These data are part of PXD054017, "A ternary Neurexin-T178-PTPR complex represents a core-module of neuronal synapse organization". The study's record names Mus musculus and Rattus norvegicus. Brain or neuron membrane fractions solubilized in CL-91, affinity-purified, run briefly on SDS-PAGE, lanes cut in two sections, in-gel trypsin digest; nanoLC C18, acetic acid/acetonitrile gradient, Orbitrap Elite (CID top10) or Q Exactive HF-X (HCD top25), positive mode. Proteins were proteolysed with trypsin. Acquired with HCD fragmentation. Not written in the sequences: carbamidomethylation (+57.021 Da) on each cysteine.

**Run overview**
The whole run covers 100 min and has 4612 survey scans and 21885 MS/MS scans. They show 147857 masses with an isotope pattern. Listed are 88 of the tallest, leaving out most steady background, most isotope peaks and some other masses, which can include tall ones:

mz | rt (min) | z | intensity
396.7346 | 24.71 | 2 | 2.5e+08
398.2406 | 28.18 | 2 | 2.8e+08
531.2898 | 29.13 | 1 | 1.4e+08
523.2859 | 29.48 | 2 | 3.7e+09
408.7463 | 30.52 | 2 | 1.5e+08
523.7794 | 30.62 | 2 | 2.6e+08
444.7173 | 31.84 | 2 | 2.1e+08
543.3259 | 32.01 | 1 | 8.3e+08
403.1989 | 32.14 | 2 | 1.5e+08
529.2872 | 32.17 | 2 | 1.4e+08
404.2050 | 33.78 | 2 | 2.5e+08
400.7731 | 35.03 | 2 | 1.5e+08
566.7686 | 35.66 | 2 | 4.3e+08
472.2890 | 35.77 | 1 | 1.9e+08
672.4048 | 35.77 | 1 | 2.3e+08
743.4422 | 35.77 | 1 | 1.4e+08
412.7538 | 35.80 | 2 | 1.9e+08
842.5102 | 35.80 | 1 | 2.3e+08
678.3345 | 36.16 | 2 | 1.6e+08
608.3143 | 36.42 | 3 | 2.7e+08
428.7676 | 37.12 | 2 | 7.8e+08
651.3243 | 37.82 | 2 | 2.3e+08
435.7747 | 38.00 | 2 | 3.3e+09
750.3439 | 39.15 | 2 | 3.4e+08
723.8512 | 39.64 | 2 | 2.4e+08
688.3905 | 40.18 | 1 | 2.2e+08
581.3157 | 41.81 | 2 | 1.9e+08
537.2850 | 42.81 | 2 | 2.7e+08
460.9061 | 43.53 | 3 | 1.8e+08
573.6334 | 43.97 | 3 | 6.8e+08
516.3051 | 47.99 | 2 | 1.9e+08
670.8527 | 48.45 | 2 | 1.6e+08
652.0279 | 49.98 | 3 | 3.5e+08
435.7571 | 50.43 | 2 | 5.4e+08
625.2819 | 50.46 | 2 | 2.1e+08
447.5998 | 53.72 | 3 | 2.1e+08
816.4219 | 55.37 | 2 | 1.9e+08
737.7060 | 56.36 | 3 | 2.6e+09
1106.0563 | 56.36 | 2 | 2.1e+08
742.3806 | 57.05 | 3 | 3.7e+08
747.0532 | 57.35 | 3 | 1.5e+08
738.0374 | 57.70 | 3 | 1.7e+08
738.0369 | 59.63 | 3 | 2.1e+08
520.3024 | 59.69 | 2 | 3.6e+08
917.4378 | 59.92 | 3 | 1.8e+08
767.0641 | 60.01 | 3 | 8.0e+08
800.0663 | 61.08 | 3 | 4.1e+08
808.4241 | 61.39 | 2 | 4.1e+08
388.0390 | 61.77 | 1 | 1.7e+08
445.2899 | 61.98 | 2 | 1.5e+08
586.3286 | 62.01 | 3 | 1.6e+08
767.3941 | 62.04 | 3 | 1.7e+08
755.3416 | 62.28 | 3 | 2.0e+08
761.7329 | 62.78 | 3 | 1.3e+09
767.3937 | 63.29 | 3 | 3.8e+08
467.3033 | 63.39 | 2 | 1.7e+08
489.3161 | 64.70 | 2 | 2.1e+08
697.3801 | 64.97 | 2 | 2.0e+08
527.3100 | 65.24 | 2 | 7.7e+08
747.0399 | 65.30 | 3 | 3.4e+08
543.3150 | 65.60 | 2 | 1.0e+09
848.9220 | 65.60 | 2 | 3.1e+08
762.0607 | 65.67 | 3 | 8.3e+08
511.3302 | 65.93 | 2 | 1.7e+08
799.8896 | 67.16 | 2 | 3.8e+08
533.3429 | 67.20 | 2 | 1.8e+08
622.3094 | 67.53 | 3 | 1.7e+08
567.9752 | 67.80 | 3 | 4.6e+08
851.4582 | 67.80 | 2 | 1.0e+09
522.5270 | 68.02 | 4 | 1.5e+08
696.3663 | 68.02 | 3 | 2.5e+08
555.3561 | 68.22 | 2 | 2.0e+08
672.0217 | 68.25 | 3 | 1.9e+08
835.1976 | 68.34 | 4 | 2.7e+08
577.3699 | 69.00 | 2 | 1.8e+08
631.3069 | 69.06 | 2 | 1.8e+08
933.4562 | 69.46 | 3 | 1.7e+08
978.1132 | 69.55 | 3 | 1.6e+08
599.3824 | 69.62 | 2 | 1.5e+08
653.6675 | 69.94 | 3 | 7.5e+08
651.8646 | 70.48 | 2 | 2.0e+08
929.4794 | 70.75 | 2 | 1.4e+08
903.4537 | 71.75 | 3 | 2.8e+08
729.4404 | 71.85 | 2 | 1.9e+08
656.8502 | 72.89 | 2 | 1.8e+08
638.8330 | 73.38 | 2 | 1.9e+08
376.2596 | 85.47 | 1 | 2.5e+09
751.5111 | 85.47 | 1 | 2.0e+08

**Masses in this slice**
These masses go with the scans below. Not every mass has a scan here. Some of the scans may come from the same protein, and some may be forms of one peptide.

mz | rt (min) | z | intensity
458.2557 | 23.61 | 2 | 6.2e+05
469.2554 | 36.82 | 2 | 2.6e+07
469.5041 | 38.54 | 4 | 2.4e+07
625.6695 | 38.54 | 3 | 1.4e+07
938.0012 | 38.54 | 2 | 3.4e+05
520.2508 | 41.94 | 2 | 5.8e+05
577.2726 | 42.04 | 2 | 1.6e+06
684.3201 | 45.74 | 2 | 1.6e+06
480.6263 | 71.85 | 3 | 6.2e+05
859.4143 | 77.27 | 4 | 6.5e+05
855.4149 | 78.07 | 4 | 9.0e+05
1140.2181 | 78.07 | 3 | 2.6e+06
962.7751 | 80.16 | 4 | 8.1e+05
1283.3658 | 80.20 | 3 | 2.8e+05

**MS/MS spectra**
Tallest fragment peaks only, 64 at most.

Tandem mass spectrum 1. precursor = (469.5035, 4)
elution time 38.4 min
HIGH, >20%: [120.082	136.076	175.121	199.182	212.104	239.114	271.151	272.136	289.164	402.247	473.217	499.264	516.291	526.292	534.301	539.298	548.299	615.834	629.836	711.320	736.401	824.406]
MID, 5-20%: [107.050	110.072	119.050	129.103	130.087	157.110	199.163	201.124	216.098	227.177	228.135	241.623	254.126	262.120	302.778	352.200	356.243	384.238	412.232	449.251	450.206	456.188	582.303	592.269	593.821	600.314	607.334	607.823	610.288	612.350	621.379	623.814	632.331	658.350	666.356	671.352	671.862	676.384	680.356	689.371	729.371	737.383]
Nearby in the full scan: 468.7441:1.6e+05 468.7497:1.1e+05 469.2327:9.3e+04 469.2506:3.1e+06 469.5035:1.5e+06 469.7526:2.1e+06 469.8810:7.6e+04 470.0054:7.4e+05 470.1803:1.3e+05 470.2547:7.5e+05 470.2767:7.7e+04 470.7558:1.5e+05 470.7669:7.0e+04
Plausible peptides:
- RNLDIERPTYTNLNR, 99%
Source protein: Tubulin alpha-1A chain (Tuba1a, P68369, Mus musculus) (or a close relative)
Assigned peaks: 136.076 [immonium Y], 157.110 [y1-18], 175.121 [y1], 216.098 [TN internal], 228.135 [NL internal], 241.623 [b4-17^2+], 254.126 [b2-17], 271.151 [b2], 272.136 [y2-17], 289.164 [y2], 356.243 [a3], 384.238 [b3], 402.247 [y3], 449.251 [b7^2+], 499.264 [b4], 516.291 [y4], 539.298 [b9-18^2+], 548.299 [b9^2+], 600.314 [y5-17], 612.350 [b5], 623.814 [y10-17^2+], 629.836 [b10^2+], 632.331 [y10^2+], 671.352 [b11-18^2+], 680.356 [b11^2+], 737.383 [b12^2+]

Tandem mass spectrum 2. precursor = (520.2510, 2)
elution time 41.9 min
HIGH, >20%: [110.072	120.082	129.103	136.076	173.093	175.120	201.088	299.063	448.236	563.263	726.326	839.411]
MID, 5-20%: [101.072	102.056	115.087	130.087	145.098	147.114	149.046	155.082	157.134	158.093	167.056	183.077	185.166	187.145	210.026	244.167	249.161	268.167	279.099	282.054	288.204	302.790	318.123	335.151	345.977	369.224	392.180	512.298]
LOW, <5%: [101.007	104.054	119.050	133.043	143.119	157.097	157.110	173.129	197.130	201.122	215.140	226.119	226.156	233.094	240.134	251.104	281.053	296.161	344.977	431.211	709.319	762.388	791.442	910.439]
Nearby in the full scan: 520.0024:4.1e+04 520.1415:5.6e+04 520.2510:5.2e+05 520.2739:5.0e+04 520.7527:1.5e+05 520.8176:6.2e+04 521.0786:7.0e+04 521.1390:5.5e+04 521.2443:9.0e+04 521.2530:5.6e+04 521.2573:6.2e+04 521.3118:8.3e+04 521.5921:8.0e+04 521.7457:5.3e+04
Plausible peptides:
- EAIYDICR, 99%
Source protein: Tubulin alpha-1A chain (Tuba1a, P68369, Mus musculus) (or a close relative)
Assigned peaks: 102.056 [a1], 133.043 [immonium C(cam)], 136.076 [immonium Y], 157.110 [y1-18], 158.093 [y1-17], 173.093 [a2], 175.120 [y1], 183.077 [b2-18], 201.088 [b2], 251.104 [YD-28 internal], 279.099 [YD internal], 296.161 [b3-18], 318.123 [y2-17], 335.151 [y2], 392.180 [IYD internal], 431.211 [y3-17], 448.236 [y3], 563.263 [y4], 726.326 [y5], 839.411 [y6]

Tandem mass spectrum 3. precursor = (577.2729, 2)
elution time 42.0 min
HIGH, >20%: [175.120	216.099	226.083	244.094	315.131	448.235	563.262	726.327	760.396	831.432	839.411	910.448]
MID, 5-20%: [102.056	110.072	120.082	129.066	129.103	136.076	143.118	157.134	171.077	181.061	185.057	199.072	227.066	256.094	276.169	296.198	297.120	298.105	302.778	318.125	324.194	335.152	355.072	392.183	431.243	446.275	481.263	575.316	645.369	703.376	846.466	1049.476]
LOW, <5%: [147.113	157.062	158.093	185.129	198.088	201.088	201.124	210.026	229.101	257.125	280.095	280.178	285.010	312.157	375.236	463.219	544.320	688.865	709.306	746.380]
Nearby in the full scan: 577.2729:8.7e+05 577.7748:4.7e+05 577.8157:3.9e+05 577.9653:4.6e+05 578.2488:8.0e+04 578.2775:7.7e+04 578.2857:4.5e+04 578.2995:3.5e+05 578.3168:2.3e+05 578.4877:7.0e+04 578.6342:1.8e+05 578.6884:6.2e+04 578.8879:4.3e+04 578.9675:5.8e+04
Compared with scan 2, the neutral mass is about 114.04 Da heavier. Shared peaks include that scan's y1, y2, y3, y4, y5 and y6. Shifted by that mass: scan 2's b2 to 315.131 (b3 here).
Plausible peptides:
- NEAIYDICR, 99%
Source protein: Tubulin alpha-1A chain (Tuba1a, P68369, Mus musculus) (or a close relative)
Assigned peaks: 102.056 [immonium E], 136.076 [immonium Y], 157.134 [AI-28 internal], 158.093 [y1-17], 175.120 [y1], 185.129 [AI internal], 201.088 [EA internal], 216.099 [a2], 226.083 [b2-18], 227.066 [b2-17], 244.094 [b2], 297.120 [b3-18], 298.105 [b3-17], 315.131 [b3], 318.125 [y2-17], 335.152 [y2], 392.183 [IYD internal], 448.235 [y3], 463.219 [AIYD internal], 563.262 [y4], 709.306 [y5-17], 726.327 [y5], 839.411 [y6], 910.448 [y7]

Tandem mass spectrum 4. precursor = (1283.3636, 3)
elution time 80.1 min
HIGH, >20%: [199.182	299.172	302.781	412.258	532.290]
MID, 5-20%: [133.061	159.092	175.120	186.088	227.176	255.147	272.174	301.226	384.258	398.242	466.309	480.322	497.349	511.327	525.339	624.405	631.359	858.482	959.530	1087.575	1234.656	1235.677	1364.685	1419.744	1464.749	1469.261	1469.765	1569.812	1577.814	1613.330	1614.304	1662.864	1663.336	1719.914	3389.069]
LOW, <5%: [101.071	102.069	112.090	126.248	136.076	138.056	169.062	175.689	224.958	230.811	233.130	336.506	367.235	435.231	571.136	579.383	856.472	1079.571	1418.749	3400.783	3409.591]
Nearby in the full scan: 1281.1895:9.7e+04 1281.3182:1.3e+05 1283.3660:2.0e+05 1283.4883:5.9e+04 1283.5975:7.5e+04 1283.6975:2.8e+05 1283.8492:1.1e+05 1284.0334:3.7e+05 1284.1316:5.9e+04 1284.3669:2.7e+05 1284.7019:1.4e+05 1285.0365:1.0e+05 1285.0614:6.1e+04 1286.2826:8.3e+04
Plausible peptides:
- LIGQIVSSITASLRFDGALNVDLTEFQTNLVPYPR, 99%
Source protein: Tubulin alpha-1A chain (Tuba1a, P68369, Mus musculus) (or a close relative)
Assigned peaks: 101.071 [immonium Q], 136.076 [immonium Y], 175.120 [y1], 186.088 [GQ internal], 199.182 [a2], 227.176 [b2], 255.147 [y2-17], 272.174 [y2], 299.172 [IGQ internal], 384.258 [a4], 398.242 [GQIV internal], 412.258 [b4], 435.231 [y3], 497.349 [a5], 525.339 [b5], 532.290 [y4], 624.405 [b6], 631.359 [y5], 858.482 [y7], 959.530 [y8], 1087.575 [y9], 1234.656 [y10], 1418.749 [y25^2+], 1464.749 [y12], 1469.261 [y26^2+], 1469.765 [y26^2+ iso1], 1577.814 [y13]

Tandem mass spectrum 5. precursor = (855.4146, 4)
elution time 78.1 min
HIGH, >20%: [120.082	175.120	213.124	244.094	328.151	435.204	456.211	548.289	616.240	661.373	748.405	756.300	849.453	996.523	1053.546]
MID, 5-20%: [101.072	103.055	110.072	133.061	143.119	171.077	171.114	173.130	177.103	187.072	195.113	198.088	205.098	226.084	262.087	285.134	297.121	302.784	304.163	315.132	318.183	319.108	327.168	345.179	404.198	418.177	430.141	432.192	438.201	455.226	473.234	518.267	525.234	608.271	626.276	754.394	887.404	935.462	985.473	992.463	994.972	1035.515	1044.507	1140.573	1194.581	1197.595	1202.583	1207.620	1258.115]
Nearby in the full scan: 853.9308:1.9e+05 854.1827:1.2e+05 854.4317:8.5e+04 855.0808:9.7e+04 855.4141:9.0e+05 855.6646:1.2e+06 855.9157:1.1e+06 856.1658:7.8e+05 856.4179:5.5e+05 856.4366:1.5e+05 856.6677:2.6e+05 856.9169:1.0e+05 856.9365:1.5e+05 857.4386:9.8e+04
Plausible peptides:
- (fo)-LADQCTGLQGFLVFHSFGGGTGSGFTSLLMER, 90%
Source protein: Tubulin alpha-1A chain (Tuba1a, P68369, Mus musculus) (or a close relative)
Assigned peaks: 101.072 [immonium Q], 110.072 [immonium H], 120.082 [immonium F], 143.119 [GL-28 internal], 171.114 [GL internal], 175.120 [y1], 177.103 [GF-28 internal], 187.072 [AD internal], 195.113 [b2-18], 205.098 [GF internal], 213.124 [b2], 244.094 [DQ internal], 262.087 [CT internal], 285.134 [FH internal], 304.163 [y2], 315.132 [ADQ internal], 318.183 [GFL internal], 319.108 [CTG internal], 328.151 [b3], 418.177 [y3-17], 432.192 [CTGL internal], 435.204 [y3], 438.201 [b4-18], 456.211 [b4], 518.267 [y9-18^2+], 548.289 [y4], 616.240 [b5], 661.373 [y5], 748.405 [y6], 756.300 [b7-18], 849.453 [y7], 887.404 [b8], 985.473 [y19-18^2+], 994.972 [b18-18^2+], 996.523 [y8], 1053.546 [y9], 1140.573 [y10], 1197.595 [y11], 1258.115 [y24-17^2+]

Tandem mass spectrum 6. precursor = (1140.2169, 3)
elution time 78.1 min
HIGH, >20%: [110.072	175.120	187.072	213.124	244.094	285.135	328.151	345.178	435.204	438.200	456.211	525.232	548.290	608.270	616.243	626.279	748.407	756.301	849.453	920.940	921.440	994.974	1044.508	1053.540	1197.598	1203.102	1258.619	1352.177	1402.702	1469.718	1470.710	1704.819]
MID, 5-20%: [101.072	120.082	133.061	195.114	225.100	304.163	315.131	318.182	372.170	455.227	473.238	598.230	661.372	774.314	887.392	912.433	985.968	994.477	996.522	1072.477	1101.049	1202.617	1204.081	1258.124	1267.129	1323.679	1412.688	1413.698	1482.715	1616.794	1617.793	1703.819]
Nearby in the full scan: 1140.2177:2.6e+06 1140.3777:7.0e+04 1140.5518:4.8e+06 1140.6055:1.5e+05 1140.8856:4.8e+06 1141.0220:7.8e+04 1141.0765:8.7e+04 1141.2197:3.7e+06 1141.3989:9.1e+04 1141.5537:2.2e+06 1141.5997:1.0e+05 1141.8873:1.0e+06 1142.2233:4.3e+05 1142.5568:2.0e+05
The same neutral mass as scan 5, at another charge and at about the same time. Recurring here: that scan's y3, y4, y5, y6, y7, y8, y9 and y11.
Plausible peptides:
- (fo)-LADQCTGLQGFLVFHSFGGGTGSGFTSLLMER, 90%
Source protein: Tubulin alpha-1A chain (Tuba1a, P68369, Mus musculus) (or a close relative)
Assigned peaks: 101.072 [immonium Q], 110.072 [immonium H], 120.082 [immonium F], 175.120 [y1], 187.072 [AD internal], 195.114 [b2-18], 213.124 [b2], 225.100 [HS internal], 244.094 [DQ internal], 285.135 [FH internal], 304.163 [y2], 315.131 [ADQ internal], 318.182 [GFL internal], 328.151 [b3], 372.170 [FHS internal], 435.204 [y3], 438.200 [b4-18], 456.211 [b4], 548.290 [y4], 598.230 [b5-18], 616.243 [b5], 661.372 [y5], 748.407 [y6], 756.301 [b7-18], 774.314 [b7], 849.453 [y7], 887.392 [b8], 912.433 [y18-17^2+], 920.940 [y18^2+], 921.440 [y18^2+ iso1], 985.968 [y19-17^2+], 994.477 [y19^2+], 994.974 [b18-18^2+], 996.522 [y8], 1053.540 [y9], 1072.477 [b10], 1197.598 [y11], 1258.124 [y24-17^2+], 1258.619 [y24-17^2+ iso1], 1412.688 [y14], 1413.698 [b13-18], 1469.718 [y15], 1470.710 [y15 iso1], 1616.794 [y16], 1617.793 [y16 iso1], 1703.819 [y17], 1704.819 [y17 iso1]

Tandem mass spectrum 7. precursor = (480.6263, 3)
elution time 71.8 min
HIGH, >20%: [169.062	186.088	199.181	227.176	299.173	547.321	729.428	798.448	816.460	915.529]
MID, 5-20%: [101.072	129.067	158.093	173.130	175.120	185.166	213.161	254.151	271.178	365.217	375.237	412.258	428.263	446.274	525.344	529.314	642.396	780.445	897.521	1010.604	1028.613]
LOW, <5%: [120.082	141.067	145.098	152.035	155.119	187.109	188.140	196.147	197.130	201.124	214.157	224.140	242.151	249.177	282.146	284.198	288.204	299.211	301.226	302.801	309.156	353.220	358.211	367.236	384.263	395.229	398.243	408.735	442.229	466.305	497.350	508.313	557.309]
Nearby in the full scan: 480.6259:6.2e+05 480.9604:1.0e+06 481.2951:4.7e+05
Against scan 4, this peptide measures about 2408.21 Da lighter. Recurring here: scan 4's b2, b4, b5 and y1.
Plausible peptides:
- LIGQIVSSIT(-h2o)ASLR, 65%
- LIGQIVSS(-h2o)ITASLR, 20%
- none of these, 15%
Source protein: Tubulin alpha-1A chain (Tuba1a, P68369, Mus musculus) (or a close relative)
Assigned peaks, assuming the first: 101.072 [immonium Q], 158.093 [y1-17], 173.130 [SI-28 internal], 175.120 [y1], 185.166 [IV-28 internal], 186.088 [GQ internal], 187.109 [VS internal], 197.130 [IT(-h2o) internal], 199.181 [a2], 201.124 [SI internal], 213.161 [IV internal], 214.157 [QI-28 internal], 227.176 [b2], 242.151 [QI internal], 271.178 [y2-17], 284.198 [b3], 288.204 [y2], 299.173 [IGQ internal], 358.211 [y3-17], 365.217 [y7^2+], 375.237 [y3], 384.263 [a4], 395.229 [b4-17], 398.243 [GQIV internal], 408.735 [y8^2+], 412.258 [b4], 428.263 [y4-18], 446.274 [y4], 497.350 [a5], 508.313 [b5-17], 525.344 [b5], 529.314 [y5], 642.396 [y6], 729.428 [y7], 798.448 [y8-18], 816.460 [y8], 897.521 [y9-18], 915.529 [y9], 1010.604 [y10-18], 1028.613 [y10]

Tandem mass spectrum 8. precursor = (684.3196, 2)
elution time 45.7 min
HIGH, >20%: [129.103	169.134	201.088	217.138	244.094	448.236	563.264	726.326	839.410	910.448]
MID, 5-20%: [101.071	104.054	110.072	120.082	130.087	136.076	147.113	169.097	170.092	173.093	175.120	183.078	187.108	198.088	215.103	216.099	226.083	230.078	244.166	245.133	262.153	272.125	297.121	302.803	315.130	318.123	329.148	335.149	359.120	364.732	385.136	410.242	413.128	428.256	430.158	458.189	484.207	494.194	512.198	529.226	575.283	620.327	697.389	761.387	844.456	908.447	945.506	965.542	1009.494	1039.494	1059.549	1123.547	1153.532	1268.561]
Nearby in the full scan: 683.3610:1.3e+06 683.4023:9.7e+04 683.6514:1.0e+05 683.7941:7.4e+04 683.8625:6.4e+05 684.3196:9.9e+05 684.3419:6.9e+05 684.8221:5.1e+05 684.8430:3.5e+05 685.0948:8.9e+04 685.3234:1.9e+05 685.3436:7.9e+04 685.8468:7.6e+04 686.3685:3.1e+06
Against scan 3, this peptide measures about 214.09 Da heavier. Recurring here: scan 3's y1, y2, y3, y4, y5, y6 and y7. Moved by the same mass: that scan's b2 to 458.189 (b4 here), b3 to 529.226 (b5 here).
Plausible peptides:
- VDNEAIYDICR, 99%
Source protein: Tubulin alpha-1A chain (Tuba1a, P68369, Mus musculus) (or a close relative)
Assigned peaks: 136.076 [immonium Y], 173.093 [EA-28 internal], 175.120 [y1], 183.078 [EA-18 internal], 187.108 [a2], 201.088 [EA internal], 215.103 [b2], 216.099 [NE-28 internal], 226.083 [NE-18 internal], 230.078 [DN internal], 244.094 [NE internal], 297.121 [NEA-18 internal], 315.130 [NEA internal], 318.123 [y2-17], 329.148 [b3], 335.149 [y2], 359.120 [DNE internal], 430.158 [DNEA internal], 448.236 [y3], 458.189 [b4], 512.198 [b5-17], 529.226 [b5], 563.264 [y4], 726.326 [y5], 839.410 [y6], 910.448 [y7], 1039.494 [y8], 1153.532 [y9], 1268.561 [y10]

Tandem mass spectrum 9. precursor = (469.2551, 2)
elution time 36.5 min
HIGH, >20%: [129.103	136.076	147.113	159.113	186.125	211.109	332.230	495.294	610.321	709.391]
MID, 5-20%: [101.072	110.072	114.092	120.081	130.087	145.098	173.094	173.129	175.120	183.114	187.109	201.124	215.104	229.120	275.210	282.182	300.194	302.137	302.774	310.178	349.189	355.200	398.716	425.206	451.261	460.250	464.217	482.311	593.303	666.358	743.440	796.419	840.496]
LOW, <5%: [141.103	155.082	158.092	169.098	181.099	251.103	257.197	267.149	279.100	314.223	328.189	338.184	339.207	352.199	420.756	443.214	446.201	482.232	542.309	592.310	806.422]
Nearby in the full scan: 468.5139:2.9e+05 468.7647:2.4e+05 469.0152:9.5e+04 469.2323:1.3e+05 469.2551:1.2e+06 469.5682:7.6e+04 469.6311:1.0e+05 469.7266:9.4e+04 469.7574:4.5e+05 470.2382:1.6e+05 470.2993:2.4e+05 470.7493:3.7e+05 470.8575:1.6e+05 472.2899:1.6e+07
Plausible peptides:
- (fo)-LSVDYGKK, 90%
Source protein: Tubulin alpha-1A chain (Tuba1a, P68369, Mus musculus) (or a close relative)
Assigned peaks: 114.092 [a1], 129.103 [y1-18], 130.087 [y1-17], 136.076 [immonium Y], 147.113 [y1], 159.113 [SV-28 internal], 169.098 [SV-18 internal], 186.125 [GK internal], 187.109 [SV internal], 201.124 [a2], 211.109 [b2-18], 215.104 [VD internal], 229.120 [b2], 251.103 [DY-28 internal], 257.197 [y2-18], 275.210 [y2], 279.100 [DY internal], 300.194 [a3], 302.137 [SVD internal], 310.178 [b3-18], 314.223 [y3-18], 328.189 [b3], 332.230 [y3], 349.189 [YGK internal], 355.200 [y6^2+], 398.716 [y7^2+], 425.206 [b4-18], 443.214 [b4], 460.250 [precursor-18^2+], 464.217 [DYGK internal], 495.294 [y4], 592.310 [y5-18], 593.303 [y5-17], 610.321 [y5], 709.391 [y6], 796.419 [y7]

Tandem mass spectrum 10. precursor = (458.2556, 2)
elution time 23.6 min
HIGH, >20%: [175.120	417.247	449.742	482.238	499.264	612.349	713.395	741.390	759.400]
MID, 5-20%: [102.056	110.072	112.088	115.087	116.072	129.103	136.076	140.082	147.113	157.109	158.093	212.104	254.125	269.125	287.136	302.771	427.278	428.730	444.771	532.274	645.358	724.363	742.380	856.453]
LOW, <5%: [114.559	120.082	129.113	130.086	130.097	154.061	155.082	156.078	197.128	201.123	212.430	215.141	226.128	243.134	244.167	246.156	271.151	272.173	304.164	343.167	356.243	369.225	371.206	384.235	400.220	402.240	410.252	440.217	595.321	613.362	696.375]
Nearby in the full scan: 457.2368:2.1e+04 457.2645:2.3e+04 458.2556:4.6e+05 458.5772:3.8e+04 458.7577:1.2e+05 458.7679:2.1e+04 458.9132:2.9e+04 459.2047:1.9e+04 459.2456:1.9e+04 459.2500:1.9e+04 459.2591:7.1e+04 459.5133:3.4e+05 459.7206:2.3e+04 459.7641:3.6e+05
Relative to scan 1, this peptide measures about 959.49 Da lighter. Recurring here: that scan's b2, b3, b4, b5 and y1.
Plausible peptides:
- RNLDIER, 99%
Source protein: Tubulin alpha-1A chain (Tuba1a, P68369, Mus musculus) (or a close relative)
Assigned peaks: 102.056 [immonium E], 112.088 [immonium R-17], 129.113 [a1], 157.109 [y1-18], 158.093 [y1-17], 175.120 [y1], 215.141 [IE-28 internal], 243.134 [IE internal], 254.125 [b2-17], 271.151 [b2], 287.136 [y2-17], 304.164 [y2], 356.243 [a3], 384.235 [b3], 400.220 [y3-17], 417.247 [y3], 449.742 [precursor-17^2+], 482.238 [b4-17], 499.264 [b4], 532.274 [y4], 595.321 [b5-17], 612.349 [b5], 645.358 [y5], 713.395 [a6], 724.363 [b6-17], 741.390 [b6], 742.380 [y6-17], 759.400 [y6]

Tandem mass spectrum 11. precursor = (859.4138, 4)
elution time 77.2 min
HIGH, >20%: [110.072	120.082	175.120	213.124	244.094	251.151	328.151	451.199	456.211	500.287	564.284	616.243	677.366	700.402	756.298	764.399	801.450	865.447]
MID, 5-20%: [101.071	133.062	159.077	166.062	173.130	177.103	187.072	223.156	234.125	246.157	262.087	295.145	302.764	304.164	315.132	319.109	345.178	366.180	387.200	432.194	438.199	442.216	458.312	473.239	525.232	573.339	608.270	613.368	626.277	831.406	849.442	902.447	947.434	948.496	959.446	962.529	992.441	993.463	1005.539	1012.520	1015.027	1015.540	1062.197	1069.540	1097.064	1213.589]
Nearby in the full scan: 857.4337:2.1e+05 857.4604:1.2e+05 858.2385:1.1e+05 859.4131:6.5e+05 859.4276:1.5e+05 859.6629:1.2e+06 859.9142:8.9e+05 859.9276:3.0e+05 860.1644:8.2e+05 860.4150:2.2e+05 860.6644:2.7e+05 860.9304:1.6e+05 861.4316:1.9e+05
Plausible peptides:
- (fo)-LADQCTGLQGFLVFHSFGGGTGSGFTSLLM(ox)ER, 40%
- none of these, 60%
Source protein: Tubulin alpha-1A chain (Tuba1a, P68369, Mus musculus) (or a close relative), if the peptide is right
Assigned peaks: 101.071 [immonium Q], 110.072 [immonium H], 120.082 [immonium F], 159.077 [TG internal], 175.120 [y1], 187.072 [AD internal], 213.124 [b2], 244.094 [DQ internal], 262.087 [CT internal], 304.164 [y2], 315.132 [ADQ internal], 319.109 [CTG internal], 328.151 [b3], 387.200 [y3-64], 432.194 [CTGL internal], 438.199 [b4-18], 451.199 [y3], 456.211 [b4], 500.287 [y4-64], 564.284 [y4], 613.368 [y5-64], 616.243 [b5], 677.366 [y5], 700.402 [y6-64], 756.298 [b7-18], 764.399 [y6], 801.450 [y7-64], 865.447 [y7], 993.463 [y19-18^2+], 1005.539 [y9-64], 1012.520 [y8], 1069.540 [y9], 1213.589 [y11]

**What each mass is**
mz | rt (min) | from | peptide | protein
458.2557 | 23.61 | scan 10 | RNLDIER | Tuba1a (or a close relative)
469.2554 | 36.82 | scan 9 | (fo)-LSVDYGKK | Tuba1a (or a close relative)
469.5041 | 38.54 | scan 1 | RNLDIERPTYTNLNR | Tuba1a (or a close relative)
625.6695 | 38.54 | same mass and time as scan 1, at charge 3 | RNLDIERPTYTNLNR | Tuba1a (or a close relative)
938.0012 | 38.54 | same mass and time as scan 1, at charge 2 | RNLDIERPTYTNLNR | Tuba1a (or a close relative)
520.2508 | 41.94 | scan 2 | EAIYDICR | Tuba1a (or a close relative)
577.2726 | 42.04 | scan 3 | NEAIYDICR | Tuba1a (or a close relative)
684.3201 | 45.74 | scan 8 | VDNEAIYDICR | Tuba1a (or a close relative)
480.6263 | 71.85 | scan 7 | LIGQIVSSIT(-h2o)ASLR (site uncertain) | Tuba1a (or a close relative)
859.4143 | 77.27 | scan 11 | (fo)-LADQCTGLQGFLVFHSFGGGTGSGFTSLLM(ox)ER (only a guess) | Tuba1a (or a close relative), if the peptide is right
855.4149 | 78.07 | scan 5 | (fo)-LADQCTGLQGFLVFHSFGGGTGSGFTSLLMER | Tuba1a (or a close relative)
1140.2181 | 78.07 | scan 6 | (fo)-LADQCTGLQGFLVFHSFGGGTGSGFTSLLMER | Tuba1a (or a close relative)
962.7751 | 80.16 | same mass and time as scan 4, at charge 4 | LIGQIVSSITASLRFDGALNVDLTEFQTNLVPYPR | Tuba1a (or a close relative)
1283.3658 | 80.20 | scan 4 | LIGQIVSSITASLRFDGALNVDLTEFQTNLVPYPR | Tuba1a (or a close relative)

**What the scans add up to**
- Scans 1, 2, 3, 4, 5, 6, 7, 8, 9 and 10: 9 peptides of Tubulin alpha-1A chain (Tuba1a, P68369, Mus musculus). These scans cover residues 125-164 and 204-264 of its 451 residues. Each could also come from a close relative. Scan 11 may belong here too.